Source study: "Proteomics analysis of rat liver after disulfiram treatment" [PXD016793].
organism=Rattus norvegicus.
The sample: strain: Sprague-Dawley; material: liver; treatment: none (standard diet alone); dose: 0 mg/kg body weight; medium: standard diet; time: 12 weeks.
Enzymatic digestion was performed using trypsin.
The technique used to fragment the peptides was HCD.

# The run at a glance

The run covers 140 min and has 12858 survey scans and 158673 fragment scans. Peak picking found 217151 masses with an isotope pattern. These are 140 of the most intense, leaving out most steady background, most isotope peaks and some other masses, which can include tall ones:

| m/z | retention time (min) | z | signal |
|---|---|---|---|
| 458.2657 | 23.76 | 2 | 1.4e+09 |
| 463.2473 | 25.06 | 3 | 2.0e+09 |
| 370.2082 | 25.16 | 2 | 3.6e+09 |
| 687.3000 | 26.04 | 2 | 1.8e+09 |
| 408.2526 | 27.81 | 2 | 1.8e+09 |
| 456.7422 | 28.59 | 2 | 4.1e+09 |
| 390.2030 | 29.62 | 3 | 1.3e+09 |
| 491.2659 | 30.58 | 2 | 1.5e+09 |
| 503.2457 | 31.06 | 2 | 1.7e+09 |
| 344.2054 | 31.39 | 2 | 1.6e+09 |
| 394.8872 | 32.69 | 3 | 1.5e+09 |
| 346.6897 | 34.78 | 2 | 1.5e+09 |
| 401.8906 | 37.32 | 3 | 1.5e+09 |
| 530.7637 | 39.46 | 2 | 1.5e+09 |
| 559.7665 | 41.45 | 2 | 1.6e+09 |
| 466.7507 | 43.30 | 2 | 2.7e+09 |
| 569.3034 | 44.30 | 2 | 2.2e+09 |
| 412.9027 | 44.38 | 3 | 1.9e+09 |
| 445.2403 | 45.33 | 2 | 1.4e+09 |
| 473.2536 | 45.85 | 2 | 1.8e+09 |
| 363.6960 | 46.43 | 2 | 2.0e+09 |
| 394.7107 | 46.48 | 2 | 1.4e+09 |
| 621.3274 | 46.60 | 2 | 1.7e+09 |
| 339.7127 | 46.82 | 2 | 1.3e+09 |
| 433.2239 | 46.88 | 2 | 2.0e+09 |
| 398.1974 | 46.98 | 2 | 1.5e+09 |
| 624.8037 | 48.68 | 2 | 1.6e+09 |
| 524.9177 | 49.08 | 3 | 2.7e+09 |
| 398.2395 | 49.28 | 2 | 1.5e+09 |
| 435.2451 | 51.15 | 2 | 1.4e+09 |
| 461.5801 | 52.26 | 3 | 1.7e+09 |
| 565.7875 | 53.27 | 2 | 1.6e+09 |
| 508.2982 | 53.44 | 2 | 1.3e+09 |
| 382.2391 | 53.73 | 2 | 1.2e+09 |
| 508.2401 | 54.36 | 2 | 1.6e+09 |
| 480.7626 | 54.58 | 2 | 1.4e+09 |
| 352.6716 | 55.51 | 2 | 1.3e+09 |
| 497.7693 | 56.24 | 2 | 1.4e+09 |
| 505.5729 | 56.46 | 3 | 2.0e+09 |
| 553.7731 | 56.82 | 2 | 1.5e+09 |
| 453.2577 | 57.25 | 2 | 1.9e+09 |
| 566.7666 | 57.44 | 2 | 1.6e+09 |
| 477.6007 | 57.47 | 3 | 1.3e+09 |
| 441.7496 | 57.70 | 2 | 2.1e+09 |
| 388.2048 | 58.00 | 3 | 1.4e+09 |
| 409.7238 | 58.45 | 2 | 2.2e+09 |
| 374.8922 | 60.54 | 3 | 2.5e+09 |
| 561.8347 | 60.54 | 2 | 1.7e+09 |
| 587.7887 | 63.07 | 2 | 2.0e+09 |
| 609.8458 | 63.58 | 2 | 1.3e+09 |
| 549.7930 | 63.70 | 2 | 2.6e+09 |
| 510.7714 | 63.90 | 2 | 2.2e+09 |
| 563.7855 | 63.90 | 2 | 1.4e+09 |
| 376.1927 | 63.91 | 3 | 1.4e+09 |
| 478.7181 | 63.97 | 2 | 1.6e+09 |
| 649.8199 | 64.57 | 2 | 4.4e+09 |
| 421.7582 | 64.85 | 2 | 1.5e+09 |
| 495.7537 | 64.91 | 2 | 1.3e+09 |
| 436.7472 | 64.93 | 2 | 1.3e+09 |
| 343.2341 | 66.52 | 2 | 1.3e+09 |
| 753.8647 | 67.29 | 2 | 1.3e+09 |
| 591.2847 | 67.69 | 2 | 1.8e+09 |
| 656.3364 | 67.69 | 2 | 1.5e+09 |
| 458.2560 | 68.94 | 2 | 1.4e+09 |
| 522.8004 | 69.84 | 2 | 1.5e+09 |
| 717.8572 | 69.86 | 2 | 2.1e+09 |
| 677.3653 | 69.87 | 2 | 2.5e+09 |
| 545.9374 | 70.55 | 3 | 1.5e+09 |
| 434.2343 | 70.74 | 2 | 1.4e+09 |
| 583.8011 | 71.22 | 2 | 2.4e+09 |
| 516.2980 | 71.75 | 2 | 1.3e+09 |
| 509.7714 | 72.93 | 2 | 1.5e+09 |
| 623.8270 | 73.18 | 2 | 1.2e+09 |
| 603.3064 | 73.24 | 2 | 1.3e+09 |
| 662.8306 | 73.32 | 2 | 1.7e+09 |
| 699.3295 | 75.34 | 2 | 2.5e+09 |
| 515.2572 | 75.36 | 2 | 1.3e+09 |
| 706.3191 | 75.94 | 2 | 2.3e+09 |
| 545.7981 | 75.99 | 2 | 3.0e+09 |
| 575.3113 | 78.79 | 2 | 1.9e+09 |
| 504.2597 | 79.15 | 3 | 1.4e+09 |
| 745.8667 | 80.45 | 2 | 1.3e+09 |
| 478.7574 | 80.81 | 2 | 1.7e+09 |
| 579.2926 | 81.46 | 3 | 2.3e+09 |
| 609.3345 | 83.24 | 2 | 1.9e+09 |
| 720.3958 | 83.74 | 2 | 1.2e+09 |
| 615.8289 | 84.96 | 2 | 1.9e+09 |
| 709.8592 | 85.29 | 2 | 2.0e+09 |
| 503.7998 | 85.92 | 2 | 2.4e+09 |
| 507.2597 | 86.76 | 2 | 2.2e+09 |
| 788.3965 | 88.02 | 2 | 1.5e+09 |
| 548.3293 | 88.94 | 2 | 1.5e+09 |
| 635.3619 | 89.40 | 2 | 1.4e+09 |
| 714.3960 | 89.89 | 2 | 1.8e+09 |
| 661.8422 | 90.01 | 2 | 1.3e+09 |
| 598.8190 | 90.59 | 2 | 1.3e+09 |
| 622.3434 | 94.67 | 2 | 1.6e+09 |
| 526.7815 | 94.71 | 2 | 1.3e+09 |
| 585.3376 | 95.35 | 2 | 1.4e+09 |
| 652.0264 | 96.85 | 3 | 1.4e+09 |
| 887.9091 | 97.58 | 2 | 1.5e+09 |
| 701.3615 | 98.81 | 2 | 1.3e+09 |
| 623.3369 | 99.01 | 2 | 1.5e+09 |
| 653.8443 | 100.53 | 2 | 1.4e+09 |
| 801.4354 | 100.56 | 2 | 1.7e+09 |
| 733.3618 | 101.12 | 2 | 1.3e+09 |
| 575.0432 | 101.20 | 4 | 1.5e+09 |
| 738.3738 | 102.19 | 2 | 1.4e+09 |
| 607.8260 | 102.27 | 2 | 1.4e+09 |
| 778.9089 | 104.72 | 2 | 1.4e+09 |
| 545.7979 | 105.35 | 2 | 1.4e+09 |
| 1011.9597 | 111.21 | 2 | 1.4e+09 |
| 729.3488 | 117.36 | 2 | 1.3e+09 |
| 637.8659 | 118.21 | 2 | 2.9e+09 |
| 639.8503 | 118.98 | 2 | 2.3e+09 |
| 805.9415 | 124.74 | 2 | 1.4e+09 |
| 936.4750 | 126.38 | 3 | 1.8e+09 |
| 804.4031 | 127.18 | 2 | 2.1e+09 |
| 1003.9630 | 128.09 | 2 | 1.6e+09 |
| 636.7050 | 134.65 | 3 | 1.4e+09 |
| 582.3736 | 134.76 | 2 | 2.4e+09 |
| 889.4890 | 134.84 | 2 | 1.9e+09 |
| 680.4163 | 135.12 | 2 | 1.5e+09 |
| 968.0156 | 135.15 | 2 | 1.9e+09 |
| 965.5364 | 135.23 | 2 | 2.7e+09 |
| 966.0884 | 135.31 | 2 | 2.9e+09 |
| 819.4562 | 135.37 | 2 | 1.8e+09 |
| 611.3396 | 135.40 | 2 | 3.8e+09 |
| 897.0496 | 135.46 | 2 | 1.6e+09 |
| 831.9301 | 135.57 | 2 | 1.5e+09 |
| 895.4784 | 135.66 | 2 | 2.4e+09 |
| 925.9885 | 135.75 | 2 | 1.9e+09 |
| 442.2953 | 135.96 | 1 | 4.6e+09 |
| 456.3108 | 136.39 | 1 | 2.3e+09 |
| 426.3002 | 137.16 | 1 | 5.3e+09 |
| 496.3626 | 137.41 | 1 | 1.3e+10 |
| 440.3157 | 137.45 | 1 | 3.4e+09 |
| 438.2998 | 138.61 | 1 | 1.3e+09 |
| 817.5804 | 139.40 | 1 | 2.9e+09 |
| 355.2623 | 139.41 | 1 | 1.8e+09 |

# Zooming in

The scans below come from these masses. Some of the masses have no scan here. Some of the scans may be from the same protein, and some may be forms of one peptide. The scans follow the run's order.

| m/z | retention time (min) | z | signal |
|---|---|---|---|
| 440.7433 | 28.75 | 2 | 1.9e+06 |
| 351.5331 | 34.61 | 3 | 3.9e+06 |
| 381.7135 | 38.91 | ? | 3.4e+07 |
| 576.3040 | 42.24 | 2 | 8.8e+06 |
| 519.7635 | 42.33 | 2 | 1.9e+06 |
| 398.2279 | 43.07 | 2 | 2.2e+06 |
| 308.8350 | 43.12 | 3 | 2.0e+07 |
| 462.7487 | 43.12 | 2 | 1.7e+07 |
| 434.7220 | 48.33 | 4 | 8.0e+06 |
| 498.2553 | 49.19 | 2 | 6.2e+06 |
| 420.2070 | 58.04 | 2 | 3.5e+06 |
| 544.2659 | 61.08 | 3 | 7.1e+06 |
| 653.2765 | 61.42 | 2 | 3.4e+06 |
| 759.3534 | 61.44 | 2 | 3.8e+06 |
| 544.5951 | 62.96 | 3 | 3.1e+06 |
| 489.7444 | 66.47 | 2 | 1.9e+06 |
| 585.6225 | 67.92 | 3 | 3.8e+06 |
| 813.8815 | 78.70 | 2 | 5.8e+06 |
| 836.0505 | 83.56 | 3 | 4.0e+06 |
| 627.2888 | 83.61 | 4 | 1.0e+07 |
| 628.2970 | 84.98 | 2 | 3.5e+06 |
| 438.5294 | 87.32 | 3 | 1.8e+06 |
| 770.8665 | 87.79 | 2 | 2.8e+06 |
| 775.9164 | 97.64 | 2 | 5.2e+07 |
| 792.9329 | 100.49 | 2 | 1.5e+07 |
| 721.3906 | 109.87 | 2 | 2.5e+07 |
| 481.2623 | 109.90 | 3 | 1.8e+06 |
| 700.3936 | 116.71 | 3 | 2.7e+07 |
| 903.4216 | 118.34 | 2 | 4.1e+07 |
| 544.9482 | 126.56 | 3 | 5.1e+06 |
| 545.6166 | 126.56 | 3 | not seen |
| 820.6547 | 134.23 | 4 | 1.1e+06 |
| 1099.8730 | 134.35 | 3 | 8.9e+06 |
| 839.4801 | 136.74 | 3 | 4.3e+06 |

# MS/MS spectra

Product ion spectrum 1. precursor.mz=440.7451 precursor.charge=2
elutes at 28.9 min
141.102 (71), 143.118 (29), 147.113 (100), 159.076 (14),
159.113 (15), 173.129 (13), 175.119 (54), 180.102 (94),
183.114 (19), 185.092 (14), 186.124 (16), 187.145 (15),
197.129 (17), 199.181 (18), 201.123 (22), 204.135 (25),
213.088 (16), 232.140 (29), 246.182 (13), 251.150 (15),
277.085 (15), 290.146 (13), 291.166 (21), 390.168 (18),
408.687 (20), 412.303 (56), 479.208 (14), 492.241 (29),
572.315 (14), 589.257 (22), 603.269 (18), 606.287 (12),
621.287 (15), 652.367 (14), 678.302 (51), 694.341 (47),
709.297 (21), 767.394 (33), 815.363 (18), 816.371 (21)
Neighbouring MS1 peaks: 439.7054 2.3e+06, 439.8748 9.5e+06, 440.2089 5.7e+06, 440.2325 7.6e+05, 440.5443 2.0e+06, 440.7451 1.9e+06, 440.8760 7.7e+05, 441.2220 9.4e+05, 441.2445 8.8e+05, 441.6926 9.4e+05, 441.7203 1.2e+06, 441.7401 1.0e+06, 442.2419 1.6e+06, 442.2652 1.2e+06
Best match: LDKDYVK, 90%
Protein: Sphingosine-1-phosphate lyase 1 (Sgpl1, Q8CHN6)
Fragment assignments: 147.113 = y1, 246.182 = y2, 652.367 = y5, 767.394 = y6, 201.123 = a2

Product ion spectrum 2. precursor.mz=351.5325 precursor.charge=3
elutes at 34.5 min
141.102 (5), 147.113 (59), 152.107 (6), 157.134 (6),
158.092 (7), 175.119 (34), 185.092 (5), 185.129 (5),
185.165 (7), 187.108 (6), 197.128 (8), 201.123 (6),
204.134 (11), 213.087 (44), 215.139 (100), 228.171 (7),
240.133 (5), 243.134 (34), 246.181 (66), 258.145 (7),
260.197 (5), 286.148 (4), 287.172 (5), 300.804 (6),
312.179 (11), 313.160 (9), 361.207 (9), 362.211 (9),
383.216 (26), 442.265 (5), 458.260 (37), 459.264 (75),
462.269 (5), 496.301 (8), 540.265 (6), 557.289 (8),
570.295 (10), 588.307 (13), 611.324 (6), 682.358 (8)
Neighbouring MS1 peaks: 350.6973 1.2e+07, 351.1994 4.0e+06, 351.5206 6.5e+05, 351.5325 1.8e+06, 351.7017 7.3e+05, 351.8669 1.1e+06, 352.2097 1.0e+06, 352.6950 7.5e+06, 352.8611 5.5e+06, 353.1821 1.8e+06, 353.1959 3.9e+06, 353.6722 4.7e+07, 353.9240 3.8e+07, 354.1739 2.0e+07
Best match: KELADIAHR, 99%
Protein: Fructose-bisphosphate aldolase A (Aldoa, P05065)
Fragment assignments: 175.119 = y1, 312.179 = y2, 383.216 = y3, 496.301 = y4, 611.324 = y5, 682.358 = y6, 258.145 = b2, 442.265 = b4, 557.289 = b5, 158.092 = y1-17, 240.133 = b2-18, 540.265 = b5-17, 362.211 = b7-18(2+)

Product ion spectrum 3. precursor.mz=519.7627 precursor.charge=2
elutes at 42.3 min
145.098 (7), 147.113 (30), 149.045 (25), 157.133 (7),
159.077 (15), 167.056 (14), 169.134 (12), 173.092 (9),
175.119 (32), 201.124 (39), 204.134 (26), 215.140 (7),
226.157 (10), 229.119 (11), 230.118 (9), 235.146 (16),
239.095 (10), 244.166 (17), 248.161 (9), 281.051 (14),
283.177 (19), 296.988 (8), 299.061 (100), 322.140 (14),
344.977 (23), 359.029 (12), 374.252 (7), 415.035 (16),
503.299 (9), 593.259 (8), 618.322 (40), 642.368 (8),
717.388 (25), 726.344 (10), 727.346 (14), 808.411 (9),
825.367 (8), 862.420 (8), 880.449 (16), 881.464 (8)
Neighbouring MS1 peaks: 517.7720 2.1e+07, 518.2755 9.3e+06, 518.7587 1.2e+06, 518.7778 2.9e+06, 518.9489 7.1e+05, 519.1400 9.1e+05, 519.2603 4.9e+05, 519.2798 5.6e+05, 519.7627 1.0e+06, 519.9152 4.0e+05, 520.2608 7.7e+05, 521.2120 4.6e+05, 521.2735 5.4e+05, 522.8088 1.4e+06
Best match: SAYVDEAKR, 99%
Protein: APOBEC1 complementation factor (A1cf, Q923K9)
Fragment assignments: 175.119 = y1, 374.252 = y3, 503.299 = y4, 618.322 = y5, 717.388 = y6, 880.449 = y7, 159.077 = b2, 322.140 = b3

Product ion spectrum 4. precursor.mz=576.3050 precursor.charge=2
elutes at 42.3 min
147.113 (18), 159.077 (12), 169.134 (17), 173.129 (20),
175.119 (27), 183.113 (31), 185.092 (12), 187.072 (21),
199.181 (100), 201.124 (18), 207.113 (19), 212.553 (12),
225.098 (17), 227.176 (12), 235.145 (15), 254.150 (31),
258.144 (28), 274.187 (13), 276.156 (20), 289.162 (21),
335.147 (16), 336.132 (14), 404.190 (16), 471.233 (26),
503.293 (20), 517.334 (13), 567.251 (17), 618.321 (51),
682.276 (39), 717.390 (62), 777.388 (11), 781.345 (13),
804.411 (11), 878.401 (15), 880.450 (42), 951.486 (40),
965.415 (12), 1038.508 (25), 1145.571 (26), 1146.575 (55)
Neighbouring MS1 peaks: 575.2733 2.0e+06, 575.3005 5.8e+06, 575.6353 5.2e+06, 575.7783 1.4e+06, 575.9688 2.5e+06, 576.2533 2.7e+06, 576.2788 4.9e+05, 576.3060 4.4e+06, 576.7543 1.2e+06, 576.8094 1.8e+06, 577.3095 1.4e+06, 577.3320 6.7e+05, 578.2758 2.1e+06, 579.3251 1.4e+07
Compared with scan 3, this peptide measures about 113.08 Da heavier. The peaks in common include that scan's y1, y4, y5, y6 and y7.
Best match: LSAYVDEAKR, 99%
Protein: APOBEC1 complementation factor (A1cf, Q923K9)
Fragment assignments: 175.119 = y1, 503.293 = y4, 618.321 = y5, 717.390 = y6, 880.450 = y7, 951.486 = y8, 1038.508 = y9, 201.124 = b2, 183.113 = b2-18, 254.150 = b3-18, 173.129 = a2

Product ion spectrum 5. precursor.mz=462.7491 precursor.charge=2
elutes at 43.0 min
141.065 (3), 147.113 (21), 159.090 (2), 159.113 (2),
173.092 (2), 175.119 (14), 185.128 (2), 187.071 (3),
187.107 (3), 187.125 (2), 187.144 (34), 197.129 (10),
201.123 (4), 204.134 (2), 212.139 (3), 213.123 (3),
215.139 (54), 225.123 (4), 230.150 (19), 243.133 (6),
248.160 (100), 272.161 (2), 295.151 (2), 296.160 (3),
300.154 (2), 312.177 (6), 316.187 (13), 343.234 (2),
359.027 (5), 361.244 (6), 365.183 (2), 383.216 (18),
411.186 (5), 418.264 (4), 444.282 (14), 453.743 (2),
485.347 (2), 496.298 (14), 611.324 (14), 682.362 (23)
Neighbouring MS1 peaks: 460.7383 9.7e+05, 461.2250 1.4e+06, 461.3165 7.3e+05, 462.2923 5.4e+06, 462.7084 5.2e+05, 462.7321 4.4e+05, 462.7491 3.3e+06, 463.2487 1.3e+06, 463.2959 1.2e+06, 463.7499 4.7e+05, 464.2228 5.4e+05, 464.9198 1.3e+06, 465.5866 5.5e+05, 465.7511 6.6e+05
Compared with scan 2, this peptide measures about 128.09 Da lighter. The peaks in common include scan 2's y1, y2, y3, y4, y5 and y6.
Best match: ELADIAHR, 99%
Protein: Fructose-bisphosphate aldolase A (Aldoa, P05065)
Fragment assignments: 175.119 = y1, 312.177 = y2, 383.216 = y3, 496.298 = y4, 611.324 = y5, 682.362 = y6, 243.133 = b2, 295.151 = y2-17, 225.123 = b2-18, 296.160 = b3-18, 411.186 = b4-18, 215.139 = a2, 453.743 = p-18(2+), 300.154 = int LAD

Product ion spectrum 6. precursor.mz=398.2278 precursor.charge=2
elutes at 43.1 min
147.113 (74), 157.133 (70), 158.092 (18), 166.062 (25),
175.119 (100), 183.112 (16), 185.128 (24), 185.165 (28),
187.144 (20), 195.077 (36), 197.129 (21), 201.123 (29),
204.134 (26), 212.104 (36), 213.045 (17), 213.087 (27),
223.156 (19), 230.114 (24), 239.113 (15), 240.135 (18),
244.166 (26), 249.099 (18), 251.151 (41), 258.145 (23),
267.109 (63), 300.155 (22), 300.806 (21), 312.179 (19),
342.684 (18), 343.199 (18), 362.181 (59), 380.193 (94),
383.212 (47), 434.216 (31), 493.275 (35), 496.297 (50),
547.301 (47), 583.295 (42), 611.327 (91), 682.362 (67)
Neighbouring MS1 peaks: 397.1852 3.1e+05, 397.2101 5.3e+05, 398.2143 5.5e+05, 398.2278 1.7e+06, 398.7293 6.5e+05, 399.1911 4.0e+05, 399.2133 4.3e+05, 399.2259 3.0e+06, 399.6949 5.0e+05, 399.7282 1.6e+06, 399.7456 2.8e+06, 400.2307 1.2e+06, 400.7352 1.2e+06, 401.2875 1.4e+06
Relative to scan 5, this peptide measures about 129.04 Da lighter. The peaks in common include that scan's y1, y2, y3, y4, y5 and y6.
Best match: LADIAHR, 99%
Protein: Fructose-bisphosphate aldolase A (Aldoa, P05065)
Fragment assignments: 175.119 = y1, 312.179 = y2, 383.212 = y3, 496.297 = y4, 611.327 = y5, 682.362 = y6, 185.128 = b2, 300.155 = b3, 158.092 = y1-17, 157.133 = a2

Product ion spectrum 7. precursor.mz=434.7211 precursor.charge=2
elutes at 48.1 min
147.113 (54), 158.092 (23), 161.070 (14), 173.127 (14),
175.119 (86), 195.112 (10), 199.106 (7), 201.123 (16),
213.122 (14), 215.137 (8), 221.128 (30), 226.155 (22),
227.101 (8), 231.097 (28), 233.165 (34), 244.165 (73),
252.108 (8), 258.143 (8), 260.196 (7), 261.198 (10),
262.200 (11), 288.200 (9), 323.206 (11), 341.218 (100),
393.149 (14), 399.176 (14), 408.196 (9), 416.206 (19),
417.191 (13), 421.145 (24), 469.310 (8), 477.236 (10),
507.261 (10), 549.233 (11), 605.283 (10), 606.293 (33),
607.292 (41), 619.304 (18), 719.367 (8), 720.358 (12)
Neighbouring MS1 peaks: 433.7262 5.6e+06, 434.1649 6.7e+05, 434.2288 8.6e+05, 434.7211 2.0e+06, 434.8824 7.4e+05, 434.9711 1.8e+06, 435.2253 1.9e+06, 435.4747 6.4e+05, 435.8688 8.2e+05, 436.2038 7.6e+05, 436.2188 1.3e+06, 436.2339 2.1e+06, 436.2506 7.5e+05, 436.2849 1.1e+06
Best match: unassigned

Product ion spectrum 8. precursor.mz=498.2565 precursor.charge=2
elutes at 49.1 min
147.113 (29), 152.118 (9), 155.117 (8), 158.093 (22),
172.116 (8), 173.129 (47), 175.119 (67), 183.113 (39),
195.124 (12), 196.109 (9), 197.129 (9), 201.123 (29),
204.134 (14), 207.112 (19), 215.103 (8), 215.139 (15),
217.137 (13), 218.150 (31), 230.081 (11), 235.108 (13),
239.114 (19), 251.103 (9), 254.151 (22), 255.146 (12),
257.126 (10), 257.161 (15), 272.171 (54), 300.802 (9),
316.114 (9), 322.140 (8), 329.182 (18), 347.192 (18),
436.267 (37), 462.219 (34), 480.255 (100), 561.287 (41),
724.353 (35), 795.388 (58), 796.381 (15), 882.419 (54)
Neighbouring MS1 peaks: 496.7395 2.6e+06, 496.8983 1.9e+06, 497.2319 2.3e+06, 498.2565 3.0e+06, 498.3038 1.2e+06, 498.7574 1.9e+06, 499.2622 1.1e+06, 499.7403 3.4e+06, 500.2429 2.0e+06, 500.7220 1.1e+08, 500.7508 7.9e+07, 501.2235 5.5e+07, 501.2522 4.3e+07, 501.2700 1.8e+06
Against scan 4, this peptide measures about 156.10 Da lighter. Shared peaks include that scan's b2. Shifted by that mass: scan 4's y4 to 347.192 (y3 here), y5 to 462.219 (y4 here), y6 to 561.287 (y5 here), y7 to 724.353 (y6 here), y8 to 795.388 (y7 here).
Best match: LSAYVDEAK, 99%
Protein: APOBEC1 complementation factor (A1cf, Q923K9)
Fragment assignments: 147.113 = y1, 218.150 = y2, 347.192 = y3, 462.219 = y4, 561.287 = y5, 724.353 = y6, 795.388 = y7, 882.419 = y8, 201.123 = b2, 329.182 = y3-18, 183.113 = b2-18, 254.151 = b3-18, 173.129 = a2, 207.112 = int AY-28, 215.103 = int VD, 235.108 = int AY, 316.114 = int DEA, 322.140 = int SAY

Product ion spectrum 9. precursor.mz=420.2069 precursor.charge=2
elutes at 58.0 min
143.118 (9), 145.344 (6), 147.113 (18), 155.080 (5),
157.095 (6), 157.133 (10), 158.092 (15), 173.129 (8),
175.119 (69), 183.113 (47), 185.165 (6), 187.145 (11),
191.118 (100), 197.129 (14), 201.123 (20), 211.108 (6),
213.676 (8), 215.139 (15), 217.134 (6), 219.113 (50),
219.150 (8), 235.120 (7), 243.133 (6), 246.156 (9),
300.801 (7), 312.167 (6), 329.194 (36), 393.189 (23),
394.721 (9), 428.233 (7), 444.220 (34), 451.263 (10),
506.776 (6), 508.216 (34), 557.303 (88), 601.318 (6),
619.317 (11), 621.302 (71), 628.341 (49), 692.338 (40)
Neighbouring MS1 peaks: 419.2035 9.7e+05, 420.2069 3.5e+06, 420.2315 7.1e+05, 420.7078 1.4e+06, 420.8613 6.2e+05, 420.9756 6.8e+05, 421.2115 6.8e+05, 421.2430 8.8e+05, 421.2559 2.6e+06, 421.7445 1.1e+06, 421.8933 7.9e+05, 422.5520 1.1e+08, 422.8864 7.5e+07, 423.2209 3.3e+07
Best match: FALDM[Oxidation]AR, 99%
Protein: Scaffold protein ILK (Ilk, Q99J82)
Fragment assignments: 175.119 = y1, 246.156 = y2, 393.189 = y3, 508.216 = y4, 621.302 = y5, 692.338 = y6, 219.113 = b2, 158.092 = y1-17, 329.194 = y3-64, 444.220 = y4-64, 557.303 = y5-64, 628.341 = y6-64, 191.118 = a2

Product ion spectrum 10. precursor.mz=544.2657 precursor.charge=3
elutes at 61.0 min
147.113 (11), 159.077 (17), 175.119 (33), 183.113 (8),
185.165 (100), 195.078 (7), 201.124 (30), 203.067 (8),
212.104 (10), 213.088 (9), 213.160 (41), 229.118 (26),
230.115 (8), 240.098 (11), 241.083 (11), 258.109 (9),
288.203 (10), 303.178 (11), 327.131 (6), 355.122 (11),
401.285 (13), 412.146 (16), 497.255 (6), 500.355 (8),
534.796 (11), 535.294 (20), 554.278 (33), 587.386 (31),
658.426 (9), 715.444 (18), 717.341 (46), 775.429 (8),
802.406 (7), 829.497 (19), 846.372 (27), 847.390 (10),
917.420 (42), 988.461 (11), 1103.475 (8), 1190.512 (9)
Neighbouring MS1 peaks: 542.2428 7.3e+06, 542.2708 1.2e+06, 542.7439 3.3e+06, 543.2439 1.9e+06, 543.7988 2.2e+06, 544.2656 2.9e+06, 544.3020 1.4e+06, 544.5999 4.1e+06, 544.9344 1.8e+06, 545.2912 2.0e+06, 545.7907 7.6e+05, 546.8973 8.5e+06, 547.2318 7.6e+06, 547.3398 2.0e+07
Best match: IVLDSDAAEYGGHQR, 99%
Protein: 1,4-alpha-glucan-branching enzyme (Gbe1, A6K4X8)
Fragment assignments: 175.119 = y1, 303.178 = y2, 497.255 = y4, 554.278 = y5, 717.341 = y6, 846.372 = y7, 917.420 = y8, 988.461 = y9, 1103.475 = y10, 1190.512 = y11, 213.160 = b2, 185.165 = a2, 201.124 = int LD-28, 203.067 = int DS, 229.118 = int LD, 258.109 = int DAA

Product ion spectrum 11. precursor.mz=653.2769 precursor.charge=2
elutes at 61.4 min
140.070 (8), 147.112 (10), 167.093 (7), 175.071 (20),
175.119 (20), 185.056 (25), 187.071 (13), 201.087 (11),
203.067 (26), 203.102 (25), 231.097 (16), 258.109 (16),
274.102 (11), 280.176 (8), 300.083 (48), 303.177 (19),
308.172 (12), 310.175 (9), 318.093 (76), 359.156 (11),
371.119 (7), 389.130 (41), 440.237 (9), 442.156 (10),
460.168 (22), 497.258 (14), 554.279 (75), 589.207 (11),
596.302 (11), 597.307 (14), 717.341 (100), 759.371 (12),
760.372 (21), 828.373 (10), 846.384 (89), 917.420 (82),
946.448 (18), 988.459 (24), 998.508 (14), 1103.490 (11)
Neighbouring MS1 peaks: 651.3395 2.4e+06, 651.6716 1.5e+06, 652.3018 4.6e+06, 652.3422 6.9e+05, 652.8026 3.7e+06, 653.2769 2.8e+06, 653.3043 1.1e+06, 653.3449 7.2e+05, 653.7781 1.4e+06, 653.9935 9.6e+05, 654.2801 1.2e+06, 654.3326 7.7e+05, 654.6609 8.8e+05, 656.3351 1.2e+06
Against scan 10, this peptide measures about 325.24 Da lighter. The peaks in common include that scan's y2, y4, y5, y6, y7, y8, y9 and y10.
Best match: DSDAAEYGGHQR, 99%
Protein: 1,4-alpha-glucan-branching enzyme (Gbe1, A6K4X8)
Fragment assignments: 175.119 = y1, 303.177 = y2, 440.237 = y3, 497.258 = y4, 554.279 = y5, 717.341 = y6, 846.384 = y7, 917.420 = y8, 988.459 = y9, 1103.490 = y10, 203.067 = b2, 318.093 = b3, 389.130 = b4, 460.168 = b5, 589.207 = b6, 828.373 = y7-18, 185.056 = b2-18, 300.083 = b3-18, 371.119 = b4-18, 442.156 = b5-18, 175.071 = a2, 187.071 = int DA, 201.087 = int AE, 258.109 = int DAA, 274.102 = int SDA

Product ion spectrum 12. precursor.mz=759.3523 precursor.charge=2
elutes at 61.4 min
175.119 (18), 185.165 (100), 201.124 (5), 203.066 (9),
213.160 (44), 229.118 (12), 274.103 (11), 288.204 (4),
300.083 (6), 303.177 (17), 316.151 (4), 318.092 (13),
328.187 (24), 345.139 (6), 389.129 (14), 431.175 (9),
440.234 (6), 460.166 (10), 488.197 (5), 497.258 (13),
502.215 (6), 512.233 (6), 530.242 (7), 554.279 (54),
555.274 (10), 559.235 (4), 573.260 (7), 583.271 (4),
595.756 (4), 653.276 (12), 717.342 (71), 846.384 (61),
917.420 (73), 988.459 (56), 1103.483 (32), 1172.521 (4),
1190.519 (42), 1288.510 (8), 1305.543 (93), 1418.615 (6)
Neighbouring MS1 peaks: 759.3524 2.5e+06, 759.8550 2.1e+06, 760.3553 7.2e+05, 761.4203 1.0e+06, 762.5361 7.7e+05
Compared with scan 10, this peptide measures about 113.09 Da lighter. Recurring here: that scan's y4, y5, y6, y7, y8, y9, y10 and y11.
Best match: VLDSDAAEYGGHQR, 99%
Protein: 1,4-alpha-glucan-branching enzyme (Gbe1, A6K4X8)
Fragment assignments: 175.119 = y1, 303.177 = y2, 440.234 = y3, 497.258 = y4, 554.279 = y5, 717.342 = y6, 846.384 = y7, 917.420 = y8, 988.459 = y9, 1103.483 = y10, 1190.519 = y11, 1305.543 = y12, 653.276 = y12(2+), 1418.615 = y13, 213.160 = b2, 328.187 = b3, 530.242 = b5, 1288.510 = y12-17, 512.233 = b5-18, 583.271 = b6-18, 185.165 = a2, 201.124 = int LD-28, 203.066 = int DS, 229.118 = int LD, 274.103 = int SDA, 300.083 = int DSD-18, 316.151 = int LDS, 318.092 = int DSD, 345.139 = int SDAA, 389.129 = int DSDA, 431.175 = int LDSD

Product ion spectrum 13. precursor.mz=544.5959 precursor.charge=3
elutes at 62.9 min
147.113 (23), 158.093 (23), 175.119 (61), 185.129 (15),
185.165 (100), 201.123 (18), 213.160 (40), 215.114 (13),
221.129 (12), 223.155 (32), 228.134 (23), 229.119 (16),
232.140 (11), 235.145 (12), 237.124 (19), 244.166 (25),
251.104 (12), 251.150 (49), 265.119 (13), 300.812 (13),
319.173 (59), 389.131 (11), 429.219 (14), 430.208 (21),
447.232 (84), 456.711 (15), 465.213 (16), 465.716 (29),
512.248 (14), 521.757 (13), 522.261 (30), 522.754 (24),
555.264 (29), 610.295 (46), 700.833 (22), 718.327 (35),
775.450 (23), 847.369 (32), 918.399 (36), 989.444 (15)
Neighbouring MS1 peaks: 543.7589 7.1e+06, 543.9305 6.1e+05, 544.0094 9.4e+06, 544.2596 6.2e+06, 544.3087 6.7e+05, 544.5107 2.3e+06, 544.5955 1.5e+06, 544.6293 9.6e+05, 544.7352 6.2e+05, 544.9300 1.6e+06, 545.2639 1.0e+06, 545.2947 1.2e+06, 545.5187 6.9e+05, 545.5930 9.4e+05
Against scan 10, the neutral mass is about 0.99 Da heavier. The peaks in common include scan 10's b2 and y1. Shifted by that mass: scan 10's y5 to 555.264, y6 to 718.327, y7 to 847.369, y8 to 918.399, y9 to 989.444.
Best match: IVLDSDAAEYGGHQ[Deamidated]R, 95%
Protein: 1,4-alpha-glucan-branching enzyme (Gbe1, A6K4X8)
Fragment assignments: 175.119 = y1, 555.264 = y5, 718.327 = y6, 847.369 = y7, 918.399 = y8, 989.444 = y9, 213.160 = b2, 158.093 = y1-17, 185.165 = a2, 389.131 = int DSDA

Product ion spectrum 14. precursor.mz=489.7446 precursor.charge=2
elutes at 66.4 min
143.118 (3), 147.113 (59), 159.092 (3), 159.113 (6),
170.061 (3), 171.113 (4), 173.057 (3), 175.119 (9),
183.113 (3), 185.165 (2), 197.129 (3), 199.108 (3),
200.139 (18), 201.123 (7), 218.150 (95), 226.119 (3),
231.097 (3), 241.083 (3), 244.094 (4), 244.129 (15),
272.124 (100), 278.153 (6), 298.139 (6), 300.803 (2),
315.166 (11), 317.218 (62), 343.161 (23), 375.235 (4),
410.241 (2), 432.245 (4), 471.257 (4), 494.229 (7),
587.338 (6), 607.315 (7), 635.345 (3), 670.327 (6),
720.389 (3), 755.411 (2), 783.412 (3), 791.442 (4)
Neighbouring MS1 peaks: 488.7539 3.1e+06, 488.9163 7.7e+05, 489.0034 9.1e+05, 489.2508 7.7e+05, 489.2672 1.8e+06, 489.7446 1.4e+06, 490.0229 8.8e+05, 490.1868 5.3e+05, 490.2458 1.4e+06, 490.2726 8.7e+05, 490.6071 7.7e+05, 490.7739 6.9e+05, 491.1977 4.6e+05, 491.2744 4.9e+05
Best match: EEILSEMK, 98%
Protein: APOBEC1 complementation factor (A1cf, Q923K9)
Fragment assignments: 147.113 = y1, 278.153 = y2, 494.229 = y4, 607.315 = y5, 720.389 = y6, 241.083 = b2-18, 231.097 = a2

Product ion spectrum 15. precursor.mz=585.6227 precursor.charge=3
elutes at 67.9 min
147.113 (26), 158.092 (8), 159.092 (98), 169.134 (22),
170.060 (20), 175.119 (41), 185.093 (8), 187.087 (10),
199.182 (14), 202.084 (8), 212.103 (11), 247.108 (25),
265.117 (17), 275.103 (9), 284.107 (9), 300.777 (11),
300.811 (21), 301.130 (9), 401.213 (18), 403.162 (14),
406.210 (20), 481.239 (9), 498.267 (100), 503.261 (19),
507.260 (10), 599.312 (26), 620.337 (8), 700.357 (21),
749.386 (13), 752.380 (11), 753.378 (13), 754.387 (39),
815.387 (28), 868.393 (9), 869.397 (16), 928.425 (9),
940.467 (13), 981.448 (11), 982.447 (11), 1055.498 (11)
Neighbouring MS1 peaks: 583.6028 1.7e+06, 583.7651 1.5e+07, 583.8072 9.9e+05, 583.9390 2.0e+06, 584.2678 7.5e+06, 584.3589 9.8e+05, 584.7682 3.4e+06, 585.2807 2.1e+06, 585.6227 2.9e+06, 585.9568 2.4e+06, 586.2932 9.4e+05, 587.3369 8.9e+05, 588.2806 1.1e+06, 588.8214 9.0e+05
Best match: KYGGPPPGWDTTPPER, 99%
Protein: APOBEC1 complementation factor (A1cf, Q923K9)
Fragment assignments: 175.119 = y1, 401.213 = y3, 498.267 = y4, 599.312 = y5, 700.357 = y6, 815.387 = y7, 406.210 = b4, 503.261 = b5, 754.387 = b8, 940.467 = b9, 1055.498 = b10, 158.092 = y1-17, 481.239 = y4-17, 212.103 = int GGP, 403.162 = int WDT, 159.092 = immonium W

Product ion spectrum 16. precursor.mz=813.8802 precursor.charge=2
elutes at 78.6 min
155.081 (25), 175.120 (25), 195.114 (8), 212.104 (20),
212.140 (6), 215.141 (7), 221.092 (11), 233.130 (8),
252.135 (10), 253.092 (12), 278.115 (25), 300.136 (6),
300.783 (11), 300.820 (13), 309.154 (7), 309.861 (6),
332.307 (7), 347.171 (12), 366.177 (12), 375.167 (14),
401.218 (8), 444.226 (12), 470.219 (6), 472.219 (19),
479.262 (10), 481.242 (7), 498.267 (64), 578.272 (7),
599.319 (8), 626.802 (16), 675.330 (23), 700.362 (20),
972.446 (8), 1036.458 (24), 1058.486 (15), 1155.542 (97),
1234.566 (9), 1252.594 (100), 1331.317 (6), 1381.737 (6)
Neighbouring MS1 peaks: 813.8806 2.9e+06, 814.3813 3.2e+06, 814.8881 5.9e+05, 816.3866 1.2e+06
Against scan 15, this peptide measures about 128.10 Da lighter. Shared peaks include scan 15's y1, y3, y4, y5 and y6. Moved by the same mass: that scan's b4 to 278.115 (b3 here), b5 to 375.167 (b4 here).
Best match: YGGPPPGWDTTPPER, 99%
Protein: APOBEC1 complementation factor (A1cf, Q923K9)
Fragment assignments: 175.120 = y1, 401.218 = y3, 498.267 = y4, 599.319 = y5, 700.362 = y6, 1058.486 = y9, 1155.542 = y10, 578.272 = y10(2+), 1252.594 = y11, 626.802 = y11(2+), 675.330 = y12(2+), 221.092 = b2, 278.115 = b3, 375.167 = b4, 472.219 = b5, 481.242 = y4-17, 347.171 = a4, 444.226 = a5, 155.081 = int GP, 195.114 = int PP, 212.104 = int GGP, 252.135 = int GPP, 309.154 = int GGPP

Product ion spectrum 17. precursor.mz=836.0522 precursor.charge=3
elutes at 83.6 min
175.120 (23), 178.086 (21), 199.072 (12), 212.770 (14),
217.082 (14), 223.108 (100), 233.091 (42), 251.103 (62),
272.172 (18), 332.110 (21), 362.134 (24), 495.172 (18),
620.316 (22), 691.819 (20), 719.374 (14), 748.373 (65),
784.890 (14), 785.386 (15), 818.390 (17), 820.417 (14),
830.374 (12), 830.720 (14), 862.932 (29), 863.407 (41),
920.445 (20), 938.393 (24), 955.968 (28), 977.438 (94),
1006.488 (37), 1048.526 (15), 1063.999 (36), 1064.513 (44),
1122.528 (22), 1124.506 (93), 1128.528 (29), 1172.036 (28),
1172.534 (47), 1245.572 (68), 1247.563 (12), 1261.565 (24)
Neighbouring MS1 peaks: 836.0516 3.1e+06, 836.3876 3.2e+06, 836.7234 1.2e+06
Best match: YSEDTADRPPLHFNDQSGFGPR, 99%
Protein: Cytochrome P450 2D4 (Cyp2d4, Q64680)
Fragment assignments: 175.120 = y1, 272.172 = y2, 620.316 = y6, 748.373 = y7, 863.407 = y8, 977.438 = y9, 1124.506 = y10, 1261.565 = y11, 784.890 = y14(2+), 862.932 = y15(2+), 920.445 = y16(2+), 955.968 = y17(2+), 1006.488 = y18(2+), 1063.999 = y19(2+), 1128.528 = y20(2+), 1172.036 = y21(2+), 251.103 = b2, 495.172 = b4, 938.393 = b8, 1245.572 = b11, 691.819 = b12(2+), 233.091 = b2-18, 362.134 = b3-18, 223.108 = a2, 830.374 = p-17(3+), 199.072 = int SE-18, 217.082 = int SE, 332.110 = int SED, 785.386 = y14(2+)+i, 1172.534 = y21(2+)+i

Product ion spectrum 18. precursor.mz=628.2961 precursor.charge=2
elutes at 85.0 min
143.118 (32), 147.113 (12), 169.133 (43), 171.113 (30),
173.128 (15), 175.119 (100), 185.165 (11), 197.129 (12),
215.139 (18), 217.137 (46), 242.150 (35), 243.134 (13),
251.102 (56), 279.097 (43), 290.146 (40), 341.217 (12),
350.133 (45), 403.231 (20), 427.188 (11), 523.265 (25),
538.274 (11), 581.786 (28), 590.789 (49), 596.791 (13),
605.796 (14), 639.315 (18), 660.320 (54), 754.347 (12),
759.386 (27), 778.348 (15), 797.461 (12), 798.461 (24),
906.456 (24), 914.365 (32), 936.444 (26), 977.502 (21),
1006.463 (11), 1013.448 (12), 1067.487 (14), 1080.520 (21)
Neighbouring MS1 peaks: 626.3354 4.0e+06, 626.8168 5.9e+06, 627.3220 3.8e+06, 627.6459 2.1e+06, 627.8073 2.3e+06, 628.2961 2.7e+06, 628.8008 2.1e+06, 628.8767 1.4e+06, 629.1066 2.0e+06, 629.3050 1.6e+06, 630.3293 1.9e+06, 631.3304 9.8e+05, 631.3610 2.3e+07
Best match: DYAFVHFSNR, 99%
Protein: APOBEC1 complementation factor (A1cf, Q923K9)
Fragment assignments: 175.119 = y1, 523.265 = y4, 660.320 = y5, 759.386 = y6, 906.456 = y7, 977.502 = y8, 279.097 = b2, 350.133 = b3, 251.102 = a2

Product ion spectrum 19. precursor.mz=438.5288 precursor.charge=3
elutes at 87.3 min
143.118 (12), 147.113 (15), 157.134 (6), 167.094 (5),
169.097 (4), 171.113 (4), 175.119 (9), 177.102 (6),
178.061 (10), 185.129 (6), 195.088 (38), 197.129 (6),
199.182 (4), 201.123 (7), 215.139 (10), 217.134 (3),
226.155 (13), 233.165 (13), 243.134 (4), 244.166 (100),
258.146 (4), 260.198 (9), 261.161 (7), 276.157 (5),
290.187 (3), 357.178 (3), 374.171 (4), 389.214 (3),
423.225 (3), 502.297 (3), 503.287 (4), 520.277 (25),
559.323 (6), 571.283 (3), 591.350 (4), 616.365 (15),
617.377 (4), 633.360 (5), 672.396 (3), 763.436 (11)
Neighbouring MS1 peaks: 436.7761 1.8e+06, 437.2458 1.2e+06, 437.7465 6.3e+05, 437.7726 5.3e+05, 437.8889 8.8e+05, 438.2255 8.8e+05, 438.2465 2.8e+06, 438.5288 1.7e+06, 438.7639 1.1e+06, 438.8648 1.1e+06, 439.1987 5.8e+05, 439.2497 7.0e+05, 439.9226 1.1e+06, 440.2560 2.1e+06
Best match: unknown

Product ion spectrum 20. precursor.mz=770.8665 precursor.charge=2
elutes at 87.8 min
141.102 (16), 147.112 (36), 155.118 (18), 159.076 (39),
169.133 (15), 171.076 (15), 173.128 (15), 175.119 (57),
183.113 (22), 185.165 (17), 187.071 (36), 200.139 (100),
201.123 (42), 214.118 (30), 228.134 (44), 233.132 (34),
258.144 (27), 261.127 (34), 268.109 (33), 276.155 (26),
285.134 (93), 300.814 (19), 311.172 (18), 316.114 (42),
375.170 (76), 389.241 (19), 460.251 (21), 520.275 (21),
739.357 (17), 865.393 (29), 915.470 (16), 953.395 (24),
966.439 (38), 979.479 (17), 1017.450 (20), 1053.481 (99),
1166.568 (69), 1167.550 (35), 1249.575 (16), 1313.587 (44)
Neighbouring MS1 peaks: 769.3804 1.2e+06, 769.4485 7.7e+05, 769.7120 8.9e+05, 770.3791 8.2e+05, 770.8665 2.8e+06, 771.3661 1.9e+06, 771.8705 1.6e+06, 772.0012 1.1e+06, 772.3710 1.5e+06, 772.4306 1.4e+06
Best match: NLM[Oxidation]LSTSEEMIEK, 99%
Protein: APOBEC1 complementation factor (A1cf, Q923K9)
Fragment assignments: 147.112 = y1, 276.155 = y2, 389.241 = y3, 520.275 = y4, 865.393 = y7, 966.439 = y8, 1053.481 = y9, 1166.568 = y10, 1313.587 = y11, 228.134 = b2, 375.170 = b3, 258.144 = y2-18, 311.172 = b3-64, 200.139 = a2, 173.128 = int LS-28, 183.113 = int LS-18, 201.123 = int LS, 233.132 = int LM[Oxidation]-28, 261.127 = int LM[Oxidation]

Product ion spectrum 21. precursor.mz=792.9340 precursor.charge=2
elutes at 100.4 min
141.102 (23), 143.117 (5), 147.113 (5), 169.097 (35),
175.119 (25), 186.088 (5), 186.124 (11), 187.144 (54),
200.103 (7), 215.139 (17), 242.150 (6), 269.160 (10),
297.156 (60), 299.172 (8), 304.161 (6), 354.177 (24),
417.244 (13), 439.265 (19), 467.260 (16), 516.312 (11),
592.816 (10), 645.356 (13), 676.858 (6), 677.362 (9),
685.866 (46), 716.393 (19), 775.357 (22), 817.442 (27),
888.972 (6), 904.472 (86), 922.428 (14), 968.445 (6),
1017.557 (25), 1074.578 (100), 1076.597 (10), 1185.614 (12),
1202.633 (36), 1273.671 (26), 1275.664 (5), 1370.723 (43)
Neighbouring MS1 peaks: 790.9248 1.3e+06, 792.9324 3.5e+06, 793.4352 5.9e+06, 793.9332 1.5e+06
Best match: TLPAQGLSTAEVLER, 99%
Protein: Sphingosine-1-phosphate lyase 1 (Sgpl1, Q8CHN6)
Fragment assignments: 175.119 = y1, 304.161 = y2, 417.244 = y3, 516.312 = y4, 645.356 = y5, 716.393 = y6, 817.442 = y7, 904.472 = y8, 1017.557 = y9, 1074.578 = y10, 1202.633 = y11, 1273.671 = y12, 1370.723 = y13, 685.866 = y13(2+), 215.139 = b2, 1185.614 = y11-17, 592.816 = y11-18(2+), 676.858 = y13-18(2+), 187.144 = a2, 141.102 = int PA-28, 169.097 = int PA, 186.088 = int QG, 200.103 = int AQ, 297.156 = int PAQ, 299.172 = int QGL, 354.177 = int PAQG, 467.260 = int PAQGL, 677.362 = y13-18(2+)+i

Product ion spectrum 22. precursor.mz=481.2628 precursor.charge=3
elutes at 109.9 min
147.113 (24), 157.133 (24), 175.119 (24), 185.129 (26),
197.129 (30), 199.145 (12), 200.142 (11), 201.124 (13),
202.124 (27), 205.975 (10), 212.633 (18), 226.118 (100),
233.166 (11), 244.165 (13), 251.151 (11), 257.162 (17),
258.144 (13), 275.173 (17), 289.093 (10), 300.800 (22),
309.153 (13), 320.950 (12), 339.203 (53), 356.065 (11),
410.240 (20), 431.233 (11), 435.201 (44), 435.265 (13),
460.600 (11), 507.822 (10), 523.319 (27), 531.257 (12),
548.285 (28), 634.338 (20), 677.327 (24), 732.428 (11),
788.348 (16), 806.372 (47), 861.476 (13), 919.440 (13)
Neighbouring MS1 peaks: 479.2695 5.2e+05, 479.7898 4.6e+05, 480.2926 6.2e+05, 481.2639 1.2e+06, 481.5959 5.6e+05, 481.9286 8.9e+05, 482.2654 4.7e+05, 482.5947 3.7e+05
Best match: LAPQILEEIC[Carbamidomethyl]QK, 99%
Protein: APOBEC1 complementation factor (A1cf, Q923K9)
Fragment assignments: 147.113 = y1, 275.173 = y2, 435.201 = y3, 548.285 = y4, 677.327 = y5, 806.372 = y6, 185.129 = b2, 410.240 = b4, 523.319 = b5, 257.162 = y2-18, 258.144 = y2-17, 531.257 = y4-17, 157.133 = a2, 339.203 = int PQI

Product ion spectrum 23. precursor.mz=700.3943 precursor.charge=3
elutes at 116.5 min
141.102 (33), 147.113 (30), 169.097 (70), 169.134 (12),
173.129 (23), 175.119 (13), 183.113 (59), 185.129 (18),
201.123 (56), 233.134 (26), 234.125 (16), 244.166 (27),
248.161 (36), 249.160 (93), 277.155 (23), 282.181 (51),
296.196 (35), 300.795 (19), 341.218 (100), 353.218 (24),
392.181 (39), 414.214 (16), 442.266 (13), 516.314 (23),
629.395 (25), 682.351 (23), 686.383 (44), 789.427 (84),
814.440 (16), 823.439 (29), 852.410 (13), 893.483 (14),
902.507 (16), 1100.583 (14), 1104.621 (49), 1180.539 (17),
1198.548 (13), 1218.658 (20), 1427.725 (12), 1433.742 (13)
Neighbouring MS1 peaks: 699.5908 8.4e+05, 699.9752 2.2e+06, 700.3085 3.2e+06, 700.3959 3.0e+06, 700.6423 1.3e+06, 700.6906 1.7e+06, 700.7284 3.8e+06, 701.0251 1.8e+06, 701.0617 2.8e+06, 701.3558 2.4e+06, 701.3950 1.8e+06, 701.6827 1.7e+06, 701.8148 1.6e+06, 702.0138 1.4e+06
Best match: VTIPALASQNPAIHPFTPPK, 99%
Protein: APOBEC1 complementation factor (A1cf, Q923K9)
Fragment assignments: 147.113 = y1, 244.166 = y2, 341.218 = y3, 442.266 = y4, 686.383 = y6, 823.439 = y7, 1104.621 = y10, 1218.658 = y11, 1433.742 = y13, 893.483 = y17(2+), 201.123 = b2, 183.113 = b2-18, 296.196 = b3-18, 173.129 = a2, 141.102 = int PA-28, 169.097 = int PA, 185.129 = int AL, 282.181 = int IPA, 353.218 = int PALA

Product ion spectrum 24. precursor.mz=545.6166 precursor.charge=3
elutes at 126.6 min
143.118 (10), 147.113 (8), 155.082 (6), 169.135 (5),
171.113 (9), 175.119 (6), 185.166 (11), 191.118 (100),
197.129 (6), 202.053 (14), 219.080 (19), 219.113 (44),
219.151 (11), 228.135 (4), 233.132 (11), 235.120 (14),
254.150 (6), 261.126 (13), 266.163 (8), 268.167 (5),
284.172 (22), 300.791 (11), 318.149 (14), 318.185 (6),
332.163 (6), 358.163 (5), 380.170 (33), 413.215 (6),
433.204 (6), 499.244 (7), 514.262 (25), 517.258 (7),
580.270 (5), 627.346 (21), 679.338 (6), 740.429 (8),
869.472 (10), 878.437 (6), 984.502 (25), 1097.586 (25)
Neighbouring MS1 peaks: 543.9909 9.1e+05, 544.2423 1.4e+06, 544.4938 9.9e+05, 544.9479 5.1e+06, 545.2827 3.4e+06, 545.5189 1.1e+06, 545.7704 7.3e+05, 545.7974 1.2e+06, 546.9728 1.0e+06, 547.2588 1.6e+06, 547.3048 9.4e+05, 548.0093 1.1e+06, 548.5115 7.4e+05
Best match: AFVAM[Oxidation]LDELLTEHK as its M+2 isotope, 99%
Protein: Cytochrome P450 2D4 (Cyp2d4, Q64680)
Fragment assignments: 147.113 = y1, 284.172 = y2, 413.215 = y3, 514.262 = y4, 627.346 = y5, 740.429 = y6, 869.472 = y7, 984.502 = y8, 1097.586 = y9, 219.113 = b2, 318.185 = b3, 266.163 = y2-18, 191.118 = a2, 143.118 = int VA-28, 171.113 = int VA, 219.080 = int AM[Oxidation], 233.132 = int M[Oxidation]L-28, 261.126 = int M[Oxidation]L, 318.149 = int VAM[Oxidation], 332.163 = int AM[Oxidation]L, 358.163 = int LDE

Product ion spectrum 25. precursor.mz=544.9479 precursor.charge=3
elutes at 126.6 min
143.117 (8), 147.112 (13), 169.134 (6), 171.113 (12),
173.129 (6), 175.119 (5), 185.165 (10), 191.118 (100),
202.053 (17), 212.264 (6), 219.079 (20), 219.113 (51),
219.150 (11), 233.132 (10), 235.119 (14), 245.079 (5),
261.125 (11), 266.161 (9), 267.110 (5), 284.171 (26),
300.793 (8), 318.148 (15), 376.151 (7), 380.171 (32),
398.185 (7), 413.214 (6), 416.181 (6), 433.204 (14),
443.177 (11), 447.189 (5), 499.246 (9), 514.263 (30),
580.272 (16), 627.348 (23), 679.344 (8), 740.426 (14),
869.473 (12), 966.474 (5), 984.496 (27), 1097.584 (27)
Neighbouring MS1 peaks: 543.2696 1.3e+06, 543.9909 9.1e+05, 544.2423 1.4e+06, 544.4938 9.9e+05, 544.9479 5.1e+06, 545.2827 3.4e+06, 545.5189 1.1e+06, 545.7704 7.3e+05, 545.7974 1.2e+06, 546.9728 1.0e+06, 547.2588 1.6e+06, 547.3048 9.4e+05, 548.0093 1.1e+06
Best match: AFVAM[Oxidation]LDELLTEHK, 99%
Protein: Cytochrome P450 2D4 (Cyp2d4, Q64680)
Fragment assignments: 147.112 = y1, 284.171 = y2, 413.214 = y3, 514.263 = y4, 627.348 = y5, 740.426 = y6, 869.473 = y7, 984.496 = y8, 1097.584 = y9, 219.113 = b2, 266.161 = y2-18, 966.474 = y8-18, 191.118 = a2, 143.117 = int VA-28, 171.113 = int VA, 219.079 = int AM[Oxidation], 233.132 = int M[Oxidation]L-28, 245.079 = int DE, 261.125 = int M[Oxidation]L, 267.110 = int EH, 318.148 = int VAM[Oxidation], 376.151 = int M[Oxidation]LD, 447.189 = int AM[Oxidation]LD

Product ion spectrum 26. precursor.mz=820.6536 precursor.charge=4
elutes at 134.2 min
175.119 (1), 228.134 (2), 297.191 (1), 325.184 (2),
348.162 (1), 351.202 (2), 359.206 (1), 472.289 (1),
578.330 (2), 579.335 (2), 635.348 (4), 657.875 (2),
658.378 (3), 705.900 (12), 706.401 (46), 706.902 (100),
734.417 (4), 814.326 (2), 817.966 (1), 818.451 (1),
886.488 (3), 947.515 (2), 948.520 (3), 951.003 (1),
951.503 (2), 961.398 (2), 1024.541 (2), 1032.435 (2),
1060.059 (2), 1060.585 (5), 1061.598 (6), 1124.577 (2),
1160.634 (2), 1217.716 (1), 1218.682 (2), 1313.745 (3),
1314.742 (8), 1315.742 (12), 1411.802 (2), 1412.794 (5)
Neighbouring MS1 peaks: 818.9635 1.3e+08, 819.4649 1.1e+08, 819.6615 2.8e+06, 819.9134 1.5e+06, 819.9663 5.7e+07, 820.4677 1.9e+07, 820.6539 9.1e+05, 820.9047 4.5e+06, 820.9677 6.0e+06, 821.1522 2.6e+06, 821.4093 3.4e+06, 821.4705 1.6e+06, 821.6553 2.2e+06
Best match: LD[Dehydrated]HSTDYFAEAFEHNGRPYSLLVYIPSR, 25%; else LDHSTD[Dehydrated]YFAEAFEHNGRPYSLLVYIPSR, 5%
Protein: 1,4-alpha-glucan-branching enzyme (Gbe1, A6K4X8), if the peptide is right
Fragment assignments, assuming the first: 175.119 = y1, 359.206 = y3, 472.289 = y4, 635.348 = y5, 734.417 = y6, 817.966 = y14(2+), 886.488 = y15(2+), 951.003 = y16(2+), 1024.541 = y17(2+), 1060.059 = y18(2+), 1124.577 = y19(2+), 348.162 = b3, 814.326 = b7, 961.398 = b8, 1032.435 = b9, 228.134 = y4-17(2+), 951.503 = y16(2+)+i

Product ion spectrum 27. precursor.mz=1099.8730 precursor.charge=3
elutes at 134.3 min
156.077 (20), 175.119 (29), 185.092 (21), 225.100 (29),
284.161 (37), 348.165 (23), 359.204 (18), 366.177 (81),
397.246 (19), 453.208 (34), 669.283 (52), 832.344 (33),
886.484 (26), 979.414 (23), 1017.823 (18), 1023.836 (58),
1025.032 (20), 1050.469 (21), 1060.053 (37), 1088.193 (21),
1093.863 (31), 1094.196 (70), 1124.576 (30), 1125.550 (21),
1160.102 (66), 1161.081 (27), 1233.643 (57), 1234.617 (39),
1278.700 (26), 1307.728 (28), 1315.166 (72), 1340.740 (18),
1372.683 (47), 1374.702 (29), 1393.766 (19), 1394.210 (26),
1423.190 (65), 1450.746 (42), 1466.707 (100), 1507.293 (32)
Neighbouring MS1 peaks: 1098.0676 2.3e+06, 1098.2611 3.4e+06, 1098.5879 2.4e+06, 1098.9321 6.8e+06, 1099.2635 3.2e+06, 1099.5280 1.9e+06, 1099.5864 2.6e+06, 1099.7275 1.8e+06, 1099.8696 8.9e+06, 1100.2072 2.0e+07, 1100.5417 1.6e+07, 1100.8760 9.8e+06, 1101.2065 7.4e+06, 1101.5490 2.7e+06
Best match: LDHSTDYFAEAFEHNGRPYSLLVYIPSR, 90%
Protein: 1,4-alpha-glucan-branching enzyme (Gbe1, A6K4X8)
Fragment assignments: 175.119 = y1, 359.204 = y3, 1307.728 = y11, 886.484 = y15(2+), 1060.053 = y18(2+), 1124.576 = y19(2+), 1160.102 = y20(2+), 1233.643 = y21(2+), 1315.166 = y22(2+), 1372.683 = y23(2+), 1423.190 = y24(2+), 1466.707 = y25(2+), 1023.836 = y26(3+), 366.177 = b3, 453.208 = b4, 669.283 = b6, 832.344 = b7, 979.414 = b8, 348.165 = b3-18, 1093.863 = p-18(3+), 1094.196 = p-17(3+), 185.092 = int PS, 225.100 = int HS

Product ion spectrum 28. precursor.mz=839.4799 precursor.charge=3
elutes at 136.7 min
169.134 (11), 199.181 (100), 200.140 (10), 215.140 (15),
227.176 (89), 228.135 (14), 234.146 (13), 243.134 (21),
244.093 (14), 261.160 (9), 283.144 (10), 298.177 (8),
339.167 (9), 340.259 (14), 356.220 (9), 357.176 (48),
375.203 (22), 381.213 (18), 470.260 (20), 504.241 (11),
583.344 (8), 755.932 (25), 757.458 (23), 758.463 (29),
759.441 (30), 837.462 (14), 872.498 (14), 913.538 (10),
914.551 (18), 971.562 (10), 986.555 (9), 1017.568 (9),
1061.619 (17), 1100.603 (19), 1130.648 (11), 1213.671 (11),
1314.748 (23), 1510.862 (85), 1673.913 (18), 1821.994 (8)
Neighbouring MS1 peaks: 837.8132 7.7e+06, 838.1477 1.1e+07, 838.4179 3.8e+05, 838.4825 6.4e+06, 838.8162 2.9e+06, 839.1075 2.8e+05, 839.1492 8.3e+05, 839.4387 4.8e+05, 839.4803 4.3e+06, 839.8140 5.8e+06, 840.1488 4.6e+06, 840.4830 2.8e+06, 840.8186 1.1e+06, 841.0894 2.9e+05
Best match: IIIENLFYPVTLEVLHQIFSK, 99%
Protein: Polypyrimidine tract-binding protein 3 (Ptbp3, Q9Z118)
Fragment assignments: 234.146 = y2, 381.213 = y3, 872.498 = y7, 971.562 = y8, 1100.603 = y9, 1213.671 = y10, 1314.748 = y11, 1510.862 = y13, 755.932 = y13(2+), 1673.913 = y14, 837.462 = y14(2+), 227.176 = b2, 340.259 = b3, 583.344 = b5, 199.181 = a2, 200.140 = int NL-28, 215.140 = int TL, 228.135 = int NL, 243.134 = int IE, 244.093 = int EN, 261.160 = int LF, 298.177 = int PVT, 339.167 = int IEN-18, 356.220 = int IIE, 357.176 = int IEN, 375.203 = int NLF, 470.260 = int IIEN, 504.241 = int ENLF

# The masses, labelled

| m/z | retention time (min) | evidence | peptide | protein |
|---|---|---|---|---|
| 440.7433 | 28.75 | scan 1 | LDKDYVK | Sgpl1 |
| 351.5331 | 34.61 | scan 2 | KELADIAHR | Aldoa |
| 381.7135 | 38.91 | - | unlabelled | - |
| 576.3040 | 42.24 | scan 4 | LSAYVDEAKR | A1cf |
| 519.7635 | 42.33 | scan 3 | SAYVDEAKR | A1cf |
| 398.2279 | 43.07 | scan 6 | LADIAHR | Aldoa |
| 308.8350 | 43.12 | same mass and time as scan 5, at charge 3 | ELADIAHR | Aldoa |
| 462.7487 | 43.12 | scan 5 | ELADIAHR | Aldoa |
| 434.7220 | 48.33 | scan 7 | unlabelled | - |
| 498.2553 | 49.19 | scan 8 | LSAYVDEAK | A1cf |
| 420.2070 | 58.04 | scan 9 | FALDM[Oxidation]AR | Ilk |
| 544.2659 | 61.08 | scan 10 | IVLDSDAAEYGGHQR | Gbe1 |
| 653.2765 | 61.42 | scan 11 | DSDAAEYGGHQR | Gbe1 |
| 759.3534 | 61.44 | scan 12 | VLDSDAAEYGGHQR | Gbe1 |
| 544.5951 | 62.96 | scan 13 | IVLDSDAAEYGGHQ[Deamidated]R | Gbe1 |
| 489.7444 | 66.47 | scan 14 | EEILSEMK | A1cf |
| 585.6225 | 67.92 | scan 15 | KYGGPPPGWDTTPPER | A1cf |
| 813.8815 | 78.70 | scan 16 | YGGPPPGWDTTPPER | A1cf |
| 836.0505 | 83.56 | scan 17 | YSEDTADRPPLHFNDQSGFGPR | Cyp2d4 |
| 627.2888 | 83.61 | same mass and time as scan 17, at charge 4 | YSEDTADRPPLHFNDQSGFGPR | Cyp2d4 |
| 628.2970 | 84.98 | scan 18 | DYAFVHFSNR | A1cf |
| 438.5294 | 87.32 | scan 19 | unlabelled | - |
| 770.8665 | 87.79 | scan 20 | NLM[Oxidation]LSTSEEMIEK | A1cf |
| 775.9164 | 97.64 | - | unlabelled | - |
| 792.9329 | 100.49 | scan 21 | TLPAQGLSTAEVLER | Sgpl1 |
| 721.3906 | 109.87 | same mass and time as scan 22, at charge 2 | LAPQILEEIC[Carbamidomethyl]QK | A1cf |
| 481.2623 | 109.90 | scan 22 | LAPQILEEIC[Carbamidomethyl]QK | A1cf |
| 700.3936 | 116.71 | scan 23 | VTIPALASQNPAIHPFTPPK | A1cf |
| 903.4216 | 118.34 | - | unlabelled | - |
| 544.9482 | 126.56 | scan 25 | AFVAM[Oxidation]LDELLTEHK | Cyp2d4 |
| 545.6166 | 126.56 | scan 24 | AFVAM[Oxidation]LDELLTEHK as its M+2 isotope | Cyp2d4 |
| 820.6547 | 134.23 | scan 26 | LD[Dehydrated]HSTDYFAEAFEHNGRPYSLLVYIPSR (only a guess) | Gbe1, if the peptide is right |
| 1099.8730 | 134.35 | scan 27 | LDHSTDYFAEAFEHNGRPYSLLVYIPSR | Gbe1 |
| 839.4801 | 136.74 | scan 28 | IIIENLFYPVTLEVLHQIFSK | Ptbp3 |

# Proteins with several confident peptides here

- Scans 1 and 21: 2 peptides of Sphingosine-1-phosphate lyase 1 (Sgpl1, Q8CHN6). These scans cover residues 108-129 of its 568 residues.
- Scans 2, 5 and 6: 3 peptides of Fructose-bisphosphate aldolase A (Aldoa, P05065). These scans cover residues 14-22 of its 364 residues.
- Scans 3, 4, 8, 14, 15, 16, 18, 20, 22 and 23: 10 peptides of APOBEC1 complementation factor (A1cf, Q923K9). These scans cover residues 39-54, 150-157, 237-249, 267-276, 445-456 and 482-511 of its 594 residues.
- Scans 10, 11, 12, 13 and 27: 4 peptides of 1,4-alpha-glucan-branching enzyme (Gbe1, A6K4X8). These scans cover residues 648-690 of its 702 residues. Scan 26 may belong here too.
- Scans 17, 24 and 25: 2 peptides of Cytochrome P450 2D4 (Cyp2d4, Q64680). These scans cover residues 97-118 and 249-262 of its 500 residues.